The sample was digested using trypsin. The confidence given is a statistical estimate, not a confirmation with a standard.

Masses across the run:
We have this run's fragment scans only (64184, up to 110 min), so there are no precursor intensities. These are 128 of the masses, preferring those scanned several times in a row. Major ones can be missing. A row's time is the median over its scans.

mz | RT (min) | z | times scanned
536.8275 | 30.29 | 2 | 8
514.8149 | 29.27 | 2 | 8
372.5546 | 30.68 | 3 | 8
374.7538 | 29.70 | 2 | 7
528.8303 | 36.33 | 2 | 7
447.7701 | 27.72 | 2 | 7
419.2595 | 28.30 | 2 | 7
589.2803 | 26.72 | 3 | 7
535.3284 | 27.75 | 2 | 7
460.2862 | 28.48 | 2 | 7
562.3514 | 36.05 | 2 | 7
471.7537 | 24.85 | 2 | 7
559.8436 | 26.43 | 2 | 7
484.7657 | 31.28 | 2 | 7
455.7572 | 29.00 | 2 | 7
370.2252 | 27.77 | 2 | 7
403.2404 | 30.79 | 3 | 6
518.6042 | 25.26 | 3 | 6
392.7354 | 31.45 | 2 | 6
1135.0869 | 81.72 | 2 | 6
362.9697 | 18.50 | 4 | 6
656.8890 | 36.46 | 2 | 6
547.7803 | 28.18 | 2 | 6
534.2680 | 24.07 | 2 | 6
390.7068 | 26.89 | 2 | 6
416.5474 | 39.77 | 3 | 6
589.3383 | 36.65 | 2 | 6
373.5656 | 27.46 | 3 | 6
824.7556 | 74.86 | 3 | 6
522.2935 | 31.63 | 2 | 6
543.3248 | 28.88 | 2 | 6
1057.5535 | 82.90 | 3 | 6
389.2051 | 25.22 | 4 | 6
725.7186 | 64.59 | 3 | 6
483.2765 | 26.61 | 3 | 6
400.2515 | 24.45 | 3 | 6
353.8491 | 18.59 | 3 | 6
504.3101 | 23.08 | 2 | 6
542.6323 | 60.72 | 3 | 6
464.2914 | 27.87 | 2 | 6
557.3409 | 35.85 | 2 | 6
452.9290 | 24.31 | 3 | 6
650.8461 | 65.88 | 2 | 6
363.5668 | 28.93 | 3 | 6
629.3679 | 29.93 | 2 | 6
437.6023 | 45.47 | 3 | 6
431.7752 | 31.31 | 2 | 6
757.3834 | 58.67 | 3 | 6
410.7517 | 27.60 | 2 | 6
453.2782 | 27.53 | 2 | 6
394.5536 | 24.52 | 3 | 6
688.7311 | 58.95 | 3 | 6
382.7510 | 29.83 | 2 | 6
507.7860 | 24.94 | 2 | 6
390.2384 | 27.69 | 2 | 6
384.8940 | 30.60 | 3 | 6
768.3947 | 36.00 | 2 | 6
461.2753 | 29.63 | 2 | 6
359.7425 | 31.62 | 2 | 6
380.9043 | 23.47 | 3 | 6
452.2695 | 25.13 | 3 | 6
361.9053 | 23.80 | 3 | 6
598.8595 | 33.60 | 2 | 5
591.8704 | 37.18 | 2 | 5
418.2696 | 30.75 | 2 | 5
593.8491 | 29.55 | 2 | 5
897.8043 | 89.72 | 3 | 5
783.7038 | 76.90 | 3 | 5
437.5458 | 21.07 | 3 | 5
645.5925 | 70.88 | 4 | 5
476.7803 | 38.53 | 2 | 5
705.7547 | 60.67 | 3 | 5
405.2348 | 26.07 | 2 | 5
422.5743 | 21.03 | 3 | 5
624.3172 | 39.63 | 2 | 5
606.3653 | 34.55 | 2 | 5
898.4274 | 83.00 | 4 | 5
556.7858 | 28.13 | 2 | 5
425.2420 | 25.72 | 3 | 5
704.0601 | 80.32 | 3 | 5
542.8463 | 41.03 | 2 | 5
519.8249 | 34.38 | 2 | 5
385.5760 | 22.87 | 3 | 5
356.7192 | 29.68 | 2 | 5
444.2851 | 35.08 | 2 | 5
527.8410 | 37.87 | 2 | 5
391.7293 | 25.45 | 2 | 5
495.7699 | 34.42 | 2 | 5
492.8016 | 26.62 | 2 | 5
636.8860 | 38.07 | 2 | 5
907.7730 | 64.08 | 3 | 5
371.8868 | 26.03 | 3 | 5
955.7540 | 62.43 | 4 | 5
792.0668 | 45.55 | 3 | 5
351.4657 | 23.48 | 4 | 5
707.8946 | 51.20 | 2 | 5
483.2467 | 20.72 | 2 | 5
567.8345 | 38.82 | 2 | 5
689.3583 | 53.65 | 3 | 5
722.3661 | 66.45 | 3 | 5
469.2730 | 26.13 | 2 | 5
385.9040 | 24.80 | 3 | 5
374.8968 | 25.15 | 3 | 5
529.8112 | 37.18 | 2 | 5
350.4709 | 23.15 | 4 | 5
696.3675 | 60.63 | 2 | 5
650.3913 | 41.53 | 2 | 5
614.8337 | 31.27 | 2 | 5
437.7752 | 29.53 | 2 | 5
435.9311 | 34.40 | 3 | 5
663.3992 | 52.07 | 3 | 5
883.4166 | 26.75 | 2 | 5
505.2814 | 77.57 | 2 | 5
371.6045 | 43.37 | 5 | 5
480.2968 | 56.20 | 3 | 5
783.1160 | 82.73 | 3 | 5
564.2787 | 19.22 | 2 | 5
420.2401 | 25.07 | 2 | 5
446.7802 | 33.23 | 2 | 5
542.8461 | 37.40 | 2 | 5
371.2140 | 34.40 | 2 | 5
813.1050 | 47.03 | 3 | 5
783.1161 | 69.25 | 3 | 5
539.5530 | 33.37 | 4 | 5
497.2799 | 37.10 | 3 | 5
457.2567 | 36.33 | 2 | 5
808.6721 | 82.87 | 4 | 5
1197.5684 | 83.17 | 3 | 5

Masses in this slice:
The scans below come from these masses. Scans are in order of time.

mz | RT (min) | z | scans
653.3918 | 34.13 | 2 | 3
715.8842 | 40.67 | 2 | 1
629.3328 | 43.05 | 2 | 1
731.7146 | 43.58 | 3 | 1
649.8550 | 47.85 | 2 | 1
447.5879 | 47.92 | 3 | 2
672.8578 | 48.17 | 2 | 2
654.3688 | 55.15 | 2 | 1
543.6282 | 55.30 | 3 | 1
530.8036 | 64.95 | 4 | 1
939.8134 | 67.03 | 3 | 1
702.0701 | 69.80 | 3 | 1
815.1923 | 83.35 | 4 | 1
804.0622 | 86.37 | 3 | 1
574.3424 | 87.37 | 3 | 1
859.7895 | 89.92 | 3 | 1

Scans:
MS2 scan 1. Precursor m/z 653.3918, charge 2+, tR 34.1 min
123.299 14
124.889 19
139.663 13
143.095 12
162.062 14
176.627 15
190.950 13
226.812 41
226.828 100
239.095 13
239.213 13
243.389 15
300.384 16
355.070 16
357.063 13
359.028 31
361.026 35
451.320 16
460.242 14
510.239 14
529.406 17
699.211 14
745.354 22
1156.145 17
Peak labels: no ion series assigned
Candidate peptides: unknown

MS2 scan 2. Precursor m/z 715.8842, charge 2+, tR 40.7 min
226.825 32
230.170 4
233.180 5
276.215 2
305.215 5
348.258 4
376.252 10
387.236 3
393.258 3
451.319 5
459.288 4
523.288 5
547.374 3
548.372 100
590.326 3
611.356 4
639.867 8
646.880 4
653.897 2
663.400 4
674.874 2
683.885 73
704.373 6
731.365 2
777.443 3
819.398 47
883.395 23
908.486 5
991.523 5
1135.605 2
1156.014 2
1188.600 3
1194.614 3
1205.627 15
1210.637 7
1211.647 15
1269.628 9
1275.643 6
Peak labels: 548.372 = y2; 683.885 = p-64^2; 819.398 = b5-64; 883.395 = b5; 376.252 = b1; 704.373 = b4-64; 305.215 = tag ion; 991.523 = y6-64; 451.319 = y1; 908.486 = y5; 523.288 = b2; 663.400 = y3; 459.288 = b2-64; 348.258 = a1; 590.326 = b3-64; 777.443 = y4
Candidate peptides:
#1 (tmtpro)-AM(ox)MNDPK(tmtpro), probability 99%

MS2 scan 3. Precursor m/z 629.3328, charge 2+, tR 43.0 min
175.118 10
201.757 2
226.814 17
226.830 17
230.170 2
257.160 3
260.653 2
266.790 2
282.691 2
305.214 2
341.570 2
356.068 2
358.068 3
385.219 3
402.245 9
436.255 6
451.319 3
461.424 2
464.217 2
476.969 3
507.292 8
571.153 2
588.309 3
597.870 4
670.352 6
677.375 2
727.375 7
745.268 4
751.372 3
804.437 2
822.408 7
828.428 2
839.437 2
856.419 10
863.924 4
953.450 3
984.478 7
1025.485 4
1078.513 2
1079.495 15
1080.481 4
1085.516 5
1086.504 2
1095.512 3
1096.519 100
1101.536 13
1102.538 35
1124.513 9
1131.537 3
Peak labels: 175.118 = y1; 856.419 = b5; 402.245 = y3; 507.292 = b2; 984.478 = b6; 822.408 = y7; 727.375 = b4; 436.255 = b1; 670.352 = b3; 588.309 = y5; 751.372 = y6; 385.219 = y3-17; 257.160 = y2-17; 828.428 = a5; 305.214 = tag ion
Candidate peptides:
#1 (tmtpro)-MAYGEQVR, probability 99%

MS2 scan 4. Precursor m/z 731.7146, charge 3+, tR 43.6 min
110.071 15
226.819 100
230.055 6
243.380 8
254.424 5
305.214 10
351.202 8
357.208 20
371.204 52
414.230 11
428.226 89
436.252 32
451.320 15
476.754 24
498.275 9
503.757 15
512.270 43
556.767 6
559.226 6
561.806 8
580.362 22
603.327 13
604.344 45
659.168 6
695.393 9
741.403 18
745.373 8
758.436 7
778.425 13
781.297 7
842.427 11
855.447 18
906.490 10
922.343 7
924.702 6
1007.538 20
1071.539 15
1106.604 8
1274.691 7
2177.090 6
Peak labels: 428.226 = b5^2; 371.204 = b4^2; 604.344 = b3; 512.270 = b7^2; 436.252 = b1; 476.754 = b6^2; 580.362 = y2; 1007.538 = y6-64; 855.447 = b5; 741.403 = b4; 451.320 = y1; 503.757 = b7-17^2; 1071.539 = y6; 110.071 = H immonium; 603.327 = b9-18^2; 778.425 = y4-64; 842.427 = y4; 305.214 = tag ion; 906.490 = y5-64; 695.393 = y3; 561.806 = b8^2; 1106.604 = y7-64; 1274.691 = y9-64
Candidate peptides:
#1 (tmtpro)-MPAHNPAVTQM(ox)DEK(tmtpro), probability 99%

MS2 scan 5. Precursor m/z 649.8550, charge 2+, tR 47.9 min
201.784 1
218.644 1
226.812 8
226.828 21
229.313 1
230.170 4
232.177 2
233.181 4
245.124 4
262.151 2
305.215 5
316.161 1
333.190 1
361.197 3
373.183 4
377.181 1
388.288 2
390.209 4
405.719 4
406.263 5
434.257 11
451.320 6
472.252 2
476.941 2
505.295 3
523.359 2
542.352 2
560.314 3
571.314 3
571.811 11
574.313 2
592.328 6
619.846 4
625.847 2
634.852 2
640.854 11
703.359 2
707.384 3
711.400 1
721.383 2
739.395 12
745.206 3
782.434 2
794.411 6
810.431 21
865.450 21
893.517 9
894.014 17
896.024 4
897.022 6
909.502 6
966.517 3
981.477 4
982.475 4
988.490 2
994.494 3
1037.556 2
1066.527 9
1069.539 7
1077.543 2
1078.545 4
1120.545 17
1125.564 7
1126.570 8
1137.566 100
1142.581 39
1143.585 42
Peak labels: 865.450 = y9; 810.431 = b5; 739.395 = b4; 434.257 = b1; 640.854 = p-18^2; 592.328 = b3; 909.502 = b6; 794.411 = y8; 406.263 = a1; 305.215 = tag ion; 390.209 = y4; 373.183 = y4-17; 245.124 = y2-17; 505.295 = b2; 966.517 = b7; 560.314 = y6; 707.384 = y7; 262.151 = y2; 574.313 = b3-18; 472.252 = y5-17; 782.434 = a5; 1037.556 = b8; 721.383 = b4-18; 316.161 = y3-17; 711.400 = a4; 377.181 = internal ASFA; 333.190 = y3
Candidate peptides:
#1 (tmtpro)-EASFAVGASR, probability 99%

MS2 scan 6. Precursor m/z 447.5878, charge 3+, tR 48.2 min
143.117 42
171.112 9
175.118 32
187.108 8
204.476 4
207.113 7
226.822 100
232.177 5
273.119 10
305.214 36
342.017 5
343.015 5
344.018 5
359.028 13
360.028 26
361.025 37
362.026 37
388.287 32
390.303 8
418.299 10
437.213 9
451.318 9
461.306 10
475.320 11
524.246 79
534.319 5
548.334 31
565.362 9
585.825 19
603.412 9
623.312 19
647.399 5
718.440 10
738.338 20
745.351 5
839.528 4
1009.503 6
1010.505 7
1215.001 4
Peak labels: 524.246 = y4; 143.117 = a2; 305.214 = tag ion; 175.118 = y1; 738.338 = y6; 623.312 = y5; 585.825 = y7^2; 273.119 = y2-17; 718.440 = b4; 437.213 = y3; 603.412 = b3; 171.112 = b2; 647.399 = internal K(tmtpro)DV
Candidate peptides:
#1 GIK(tmtpro)DVSFDR, probability 99%

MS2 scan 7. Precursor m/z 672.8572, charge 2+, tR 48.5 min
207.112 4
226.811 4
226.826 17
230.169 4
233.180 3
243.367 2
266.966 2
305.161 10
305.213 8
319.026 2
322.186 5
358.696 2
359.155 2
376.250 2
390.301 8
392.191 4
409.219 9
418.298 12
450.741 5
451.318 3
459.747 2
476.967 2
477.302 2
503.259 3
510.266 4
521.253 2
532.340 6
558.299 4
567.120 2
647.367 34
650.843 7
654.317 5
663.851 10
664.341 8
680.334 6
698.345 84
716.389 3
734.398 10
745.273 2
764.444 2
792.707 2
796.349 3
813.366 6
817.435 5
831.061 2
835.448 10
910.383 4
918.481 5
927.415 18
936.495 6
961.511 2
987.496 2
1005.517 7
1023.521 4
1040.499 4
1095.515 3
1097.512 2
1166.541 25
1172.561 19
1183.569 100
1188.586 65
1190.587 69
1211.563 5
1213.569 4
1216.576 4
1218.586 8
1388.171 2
Peak labels: 698.345 = y6; 647.367 = b3; 927.415 = y8; 418.298 = b1; 734.398 = b4; 835.448 = b5; 305.161 = y2-17; 663.851 = p-18^2; 409.219 = y3; 664.341 = p-17^2; 305.213 = tag ion; 390.301 = a1; 1005.517 = b7-18; 680.334 = y6-18; 532.340 = b2; 813.366 = y7; 936.495 = b6; 322.186 = y2; 817.435 = b5-18; 918.481 = b6-18; 392.191 = y3-17; 910.383 = y8-17; 1023.521 = b7; 510.266 = y4; 796.349 = y7-17; 716.389 = b4-18
Candidate peptides:
#1 (tmtpro)-LNDSTTSFR, probability 99%

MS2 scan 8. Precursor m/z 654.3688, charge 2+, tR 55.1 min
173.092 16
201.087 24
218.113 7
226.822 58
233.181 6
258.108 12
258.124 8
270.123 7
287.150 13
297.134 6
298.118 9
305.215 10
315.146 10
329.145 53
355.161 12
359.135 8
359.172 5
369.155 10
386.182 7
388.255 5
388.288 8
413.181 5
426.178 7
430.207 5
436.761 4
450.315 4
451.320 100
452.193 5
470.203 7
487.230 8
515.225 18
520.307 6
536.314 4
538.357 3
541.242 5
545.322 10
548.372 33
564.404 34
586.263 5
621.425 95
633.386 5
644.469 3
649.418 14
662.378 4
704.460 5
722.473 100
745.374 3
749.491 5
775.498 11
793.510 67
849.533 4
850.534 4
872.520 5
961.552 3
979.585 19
Peak labels: 451.320 = y1; 722.473 = y4; 621.425 = y3; 793.510 = y5; 329.145 = b3; 564.404 = y2; 201.087 = b2; 979.585 = y6; 515.225 = b4; 173.092 = a2; 287.150 = internal QW-28; 258.108 = internal EQ; 775.498 = y5-18; 315.146 = internal QW; 305.215 = tag ion; 545.322 = y7-18^2; 258.124 = internal WA; 487.230 = a4; 386.182 = internal QWA; 388.255 = y5-18^2; 586.263 = b5; 359.172 = internal WAT; 704.460 = y4-18
Candidate peptides:
#1 AEQWATGLK(tmtpro), probability 99%

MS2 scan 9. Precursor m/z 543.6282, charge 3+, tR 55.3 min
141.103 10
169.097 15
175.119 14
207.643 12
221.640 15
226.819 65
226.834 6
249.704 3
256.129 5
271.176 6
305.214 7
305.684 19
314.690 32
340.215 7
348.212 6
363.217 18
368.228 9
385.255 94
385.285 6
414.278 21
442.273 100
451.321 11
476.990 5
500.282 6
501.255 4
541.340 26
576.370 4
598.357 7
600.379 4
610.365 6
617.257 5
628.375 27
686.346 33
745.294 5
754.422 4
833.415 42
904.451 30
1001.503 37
Peak labels: 442.273 = b1; 385.255 = y3; 833.415 = y7; 1001.503 = y9; 686.346 = y6; 314.690 = b3^2; 904.451 = y8; 628.375 = b3; 541.340 = b2; 414.278 = a1; 305.684 = b3-18^2; 363.217 = b4^2; 221.640 = b1^2; 169.097 = internal PA; 175.119 = y1; 141.103 = internal PA-28; 368.228 = y3-17; 305.214 = tag ion; 271.176 = b2^2; 500.282 = y4; 610.365 = b3-18; 256.129 = internal SPA; 617.257 = internal PAFGED; 600.379 = a3; 501.255 = y9^2
Candidate peptides:
#1 (tmtpro)-HVSPAFGEDPLR, probability 99%

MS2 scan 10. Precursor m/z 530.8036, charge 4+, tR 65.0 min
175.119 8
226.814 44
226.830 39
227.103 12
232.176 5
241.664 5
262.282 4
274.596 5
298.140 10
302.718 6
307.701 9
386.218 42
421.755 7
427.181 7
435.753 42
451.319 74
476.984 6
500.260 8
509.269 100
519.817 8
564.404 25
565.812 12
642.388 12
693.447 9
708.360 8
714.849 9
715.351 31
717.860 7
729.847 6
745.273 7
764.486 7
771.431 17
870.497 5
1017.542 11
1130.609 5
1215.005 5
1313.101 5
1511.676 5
Peak labels: 509.269 = b6^2; 451.319 = y1; 386.218 = b4^2; 435.753 = b5^2; 564.404 = y2; 771.431 = b4; 565.812 = b7^2; 227.103 = internal PE; 642.388 = b3; 1017.542 = b6; 298.140 = internal PEA; 693.447 = y3; 500.260 = b6-18^2; 764.486 = y4; 427.181 = internal PEAE; 1130.609 = b7; 870.497 = b5
Candidate peptides:
#1 (tmtpro)-HTVEVM(ox)IPEAEIK(tmtpro), probability 99%

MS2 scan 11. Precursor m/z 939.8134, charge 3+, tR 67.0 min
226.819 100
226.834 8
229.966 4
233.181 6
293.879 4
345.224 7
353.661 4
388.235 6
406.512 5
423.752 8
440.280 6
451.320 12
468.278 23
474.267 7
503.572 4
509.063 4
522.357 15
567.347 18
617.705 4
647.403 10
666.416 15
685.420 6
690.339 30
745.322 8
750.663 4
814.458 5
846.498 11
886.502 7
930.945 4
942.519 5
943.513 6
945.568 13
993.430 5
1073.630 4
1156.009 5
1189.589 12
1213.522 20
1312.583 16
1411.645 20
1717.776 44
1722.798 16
Peak labels: 522.357 = y2; 945.568 = b6; 451.320 = y1; 846.498 = b5; 647.403 = b3; 685.420 = y3; 814.458 = y4; 942.519 = y5; 1073.630 = b7
Candidate peptides:
#1 (tmtpro)-TLQQAVQSGEYSDYQEYAK(tmtpro) as its M+1 isotope, probability 99%

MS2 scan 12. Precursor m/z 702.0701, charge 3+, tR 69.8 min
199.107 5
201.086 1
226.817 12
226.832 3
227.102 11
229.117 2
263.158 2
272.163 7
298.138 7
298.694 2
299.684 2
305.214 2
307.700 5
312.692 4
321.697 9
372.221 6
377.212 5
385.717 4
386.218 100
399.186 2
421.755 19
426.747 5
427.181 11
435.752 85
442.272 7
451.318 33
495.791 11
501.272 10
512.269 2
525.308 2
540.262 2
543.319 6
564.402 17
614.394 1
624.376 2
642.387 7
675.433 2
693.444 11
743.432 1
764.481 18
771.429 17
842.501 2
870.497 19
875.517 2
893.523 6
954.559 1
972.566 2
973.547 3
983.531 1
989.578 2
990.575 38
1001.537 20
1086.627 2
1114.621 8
Compared with scan 10, the neutral mass is about 16.00 Da lighter. The peaks in common include scan 10's b4, b4^2, b5, b5^2, y1, y2, y3 and y4. Moved by the same mass, divided by the ion's charge: scan 10's b6 to 1001.537, b6^2 to 501.272, b7 to 1114.621.
Peak labels: 386.218 = b4^2; 435.752 = b5^2; 990.575 = y6; 451.318 = y1; 1001.537 = b6; 870.497 = b5; 764.481 = y4; 564.402 = y2; 771.429 = b4; 495.791 = y6^2; 693.444 = y3; 227.102 = internal PE; 427.181 = internal PEAE; 501.272 = b6^2; 321.697 = b3^2; 1114.621 = b7; 298.138 = internal PEA; 442.272 = b1; 642.387 = b3; 272.163 = b2^2; 893.523 = y5; 543.319 = b2; 199.107 = internal PE-28; 426.747 = b5-18^2; 377.212 = b4-18^2; 312.692 = b3-18^2; 973.547 = y6-17; 540.262 = internal PEAEI; 263.158 = b2-18^2; 675.433 = y3-18; 305.214 = tag ion; 842.501 = a5; 875.517 = y5-18; 1086.627 = y7-17; 972.566 = y6-18; 624.376 = b3-18; 229.117 = internal VE; 525.308 = b2-18; 201.086 = internal EA; 983.531 = b6-18; 743.432 = a4; 614.394 = a3
Candidate peptides:
#1 (tmtpro)-HTVEVMIPEAEIK(tmtpro), probability 99%

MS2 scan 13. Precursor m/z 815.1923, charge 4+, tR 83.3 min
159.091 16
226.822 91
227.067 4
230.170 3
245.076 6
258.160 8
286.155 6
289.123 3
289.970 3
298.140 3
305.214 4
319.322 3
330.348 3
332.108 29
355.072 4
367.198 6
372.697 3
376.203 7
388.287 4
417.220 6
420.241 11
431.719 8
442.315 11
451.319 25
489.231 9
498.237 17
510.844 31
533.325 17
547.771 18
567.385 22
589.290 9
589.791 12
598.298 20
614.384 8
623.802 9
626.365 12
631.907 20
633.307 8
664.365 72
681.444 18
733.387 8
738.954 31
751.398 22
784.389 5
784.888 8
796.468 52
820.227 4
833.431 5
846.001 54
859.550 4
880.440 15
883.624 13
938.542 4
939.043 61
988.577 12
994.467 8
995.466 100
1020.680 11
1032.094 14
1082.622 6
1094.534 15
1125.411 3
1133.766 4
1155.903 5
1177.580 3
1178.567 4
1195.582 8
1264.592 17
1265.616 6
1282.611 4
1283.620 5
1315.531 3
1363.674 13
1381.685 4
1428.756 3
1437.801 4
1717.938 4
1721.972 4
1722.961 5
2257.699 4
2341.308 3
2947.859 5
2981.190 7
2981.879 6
Peak labels: 995.466 = b6; 664.365 = b3; 939.043 = y10^2; 846.001 = y9^2; 796.468 = y8^2; 510.844 = y3^2; 738.954 = y7^2; 332.108 = internal SED; 451.319 = y1; 751.398 = b4; 567.385 = y4^2; 631.907 = y5^2; 681.444 = y6^2; 533.325 = b2; 159.091 = W immonium; 1094.534 = b7; 880.440 = b5; 1032.094 = y12^2; 1363.674 = b10-18; 883.624 = y2; 988.577 = y11^2; 626.365 = y10^3; 442.315 = y2^2; 420.241 = b1; 1020.680 = y3; 258.160 = internal VW-28; 733.387 = b4-18; 1195.582 = b8; 245.076 = internal ED; 1082.622 = y13^2; 286.155 = internal VW; 1283.620 = b9 M+1; 1282.611 = b9; 1381.685 = b10; 305.214 = tag ion; 1133.766 = y4; 227.067 = internal ED-18; 1177.580 = b8-18
Candidate peptides:
#1 (tmtpro)-DLMSEDVTSVWVDDVEIHK(tmtpro)K(tmtpro), probability 99%

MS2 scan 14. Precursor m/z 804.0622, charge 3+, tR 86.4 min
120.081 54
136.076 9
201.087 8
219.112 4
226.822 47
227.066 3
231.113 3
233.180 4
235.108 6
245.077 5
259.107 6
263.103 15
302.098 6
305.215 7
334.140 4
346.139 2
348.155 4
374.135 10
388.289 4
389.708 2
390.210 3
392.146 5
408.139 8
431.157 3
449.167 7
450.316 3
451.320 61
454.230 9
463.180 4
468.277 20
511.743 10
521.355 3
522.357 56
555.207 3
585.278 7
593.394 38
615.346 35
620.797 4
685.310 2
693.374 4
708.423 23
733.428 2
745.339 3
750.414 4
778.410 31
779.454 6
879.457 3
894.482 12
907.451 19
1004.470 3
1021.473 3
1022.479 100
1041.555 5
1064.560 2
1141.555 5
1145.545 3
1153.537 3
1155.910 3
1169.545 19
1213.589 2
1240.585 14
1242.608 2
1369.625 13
Peak labels: 1022.479 = b5; 451.320 = y1; 522.357 = y2; 120.081 = F immonium; 593.394 = y3; 615.346 = b2; 778.410 = b3; 708.423 = y4; 468.277 = b1; 907.451 = b4; 1169.545 = b6; 263.103 = internal DF; 1240.585 = b7; 1369.625 = b8; 894.482 = y6; 374.135 = internal EDF-18; 136.076 = Y immonium; 408.139 = internal YED; 201.087 = internal AE; 305.215 = tag ion; 449.167 = internal FDAD; 302.098 = internal DAD; 779.454 = y5; 235.108 = internal DF-28; 1041.555 = y7; 1141.555 = a6; 245.077 = internal ED; 392.146 = internal EDF; 348.155 = internal FAE; 334.140 = internal DFA; 463.180 = internal EDFA; 219.112 = internal FA; 750.414 = a3; 1004.470 = b5-18; 555.207 = internal FYED; 227.066 = internal ED-18; 879.457 = a4
Candidate peptides:
#1 (tmtpro)-YFYEDFAEFDADAAK(tmtpro), probability 99%

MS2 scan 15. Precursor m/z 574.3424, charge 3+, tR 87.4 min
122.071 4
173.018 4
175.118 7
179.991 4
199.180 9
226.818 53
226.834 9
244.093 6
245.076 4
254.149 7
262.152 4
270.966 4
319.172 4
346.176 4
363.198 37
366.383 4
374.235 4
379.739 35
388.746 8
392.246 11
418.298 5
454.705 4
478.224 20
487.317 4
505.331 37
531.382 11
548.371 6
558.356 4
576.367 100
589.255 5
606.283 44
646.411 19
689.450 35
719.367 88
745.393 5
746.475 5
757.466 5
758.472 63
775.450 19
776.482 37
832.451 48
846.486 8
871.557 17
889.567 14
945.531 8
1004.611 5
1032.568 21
Peak labels: 576.367 = b3; 719.367 = y6; 758.472 = b5-18; 832.451 = y7; 606.283 = y5; 363.198 = y3; 505.331 = b2; 776.482 = b5; 689.450 = b4; 1032.568 = y9; 478.224 = y4; 871.557 = b6-18; 889.567 = b6; 392.246 = b1; 945.531 = y8; 175.118 = y1; 548.371 = a3; 244.093 = internal QD; 589.255 = y5-17; 487.317 = b2-18; 262.152 = y2; 558.356 = b3-18
Candidate peptides:
#1 (tmtpro)-SLAISLILQDTSR, probability 99%

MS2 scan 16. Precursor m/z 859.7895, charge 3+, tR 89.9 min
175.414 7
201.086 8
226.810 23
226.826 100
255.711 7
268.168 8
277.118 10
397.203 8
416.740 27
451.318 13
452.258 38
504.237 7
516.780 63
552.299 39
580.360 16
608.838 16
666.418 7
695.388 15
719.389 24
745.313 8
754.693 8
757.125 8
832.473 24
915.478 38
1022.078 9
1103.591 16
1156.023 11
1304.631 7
Peak labels: 915.478 = y5; 832.473 = b5; 719.389 = b4; 580.360 = y2; 1103.591 = b8; 695.388 = y3; 451.318 = y1
Candidate peptides:
#1 (tmtpro)-TSPEIAEAIFEVAGYDEK(tmtpro), probability 90%

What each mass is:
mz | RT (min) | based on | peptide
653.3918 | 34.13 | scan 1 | unassigned
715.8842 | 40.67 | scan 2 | (tmtpro)-AM(ox)MNDPK(tmtpro)
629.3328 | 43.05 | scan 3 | (tmtpro)-MAYGEQVR
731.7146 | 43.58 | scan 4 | (tmtpro)-MPAHNPAVTQM(ox)DEK(tmtpro)
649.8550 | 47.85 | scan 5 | (tmtpro)-EASFAVGASR
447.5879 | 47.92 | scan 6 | GIK(tmtpro)DVSFDR
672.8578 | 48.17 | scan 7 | (tmtpro)-LNDSTTSFR
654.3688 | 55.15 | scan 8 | AEQWATGLK(tmtpro)
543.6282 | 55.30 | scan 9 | (tmtpro)-HVSPAFGEDPLR
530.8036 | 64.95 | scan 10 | (tmtpro)-HTVEVM(ox)IPEAEIK(tmtpro)
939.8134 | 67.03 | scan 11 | (tmtpro)-TLQQAVQSGEYSDYQEYAK(tmtpro) as its M+1 isotope
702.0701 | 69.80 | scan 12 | (tmtpro)-HTVEVMIPEAEIK(tmtpro)
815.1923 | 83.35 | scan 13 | (tmtpro)-DLMSEDVTSVWVDDVEIHK(tmtpro)K(tmtpro)
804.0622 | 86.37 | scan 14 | (tmtpro)-YFYEDFAEFDADAAK(tmtpro)
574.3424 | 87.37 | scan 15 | (tmtpro)-SLAISLILQDTSR
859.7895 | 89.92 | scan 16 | (tmtpro)-TSPEIAEAIFEVAGYDEK(tmtpro)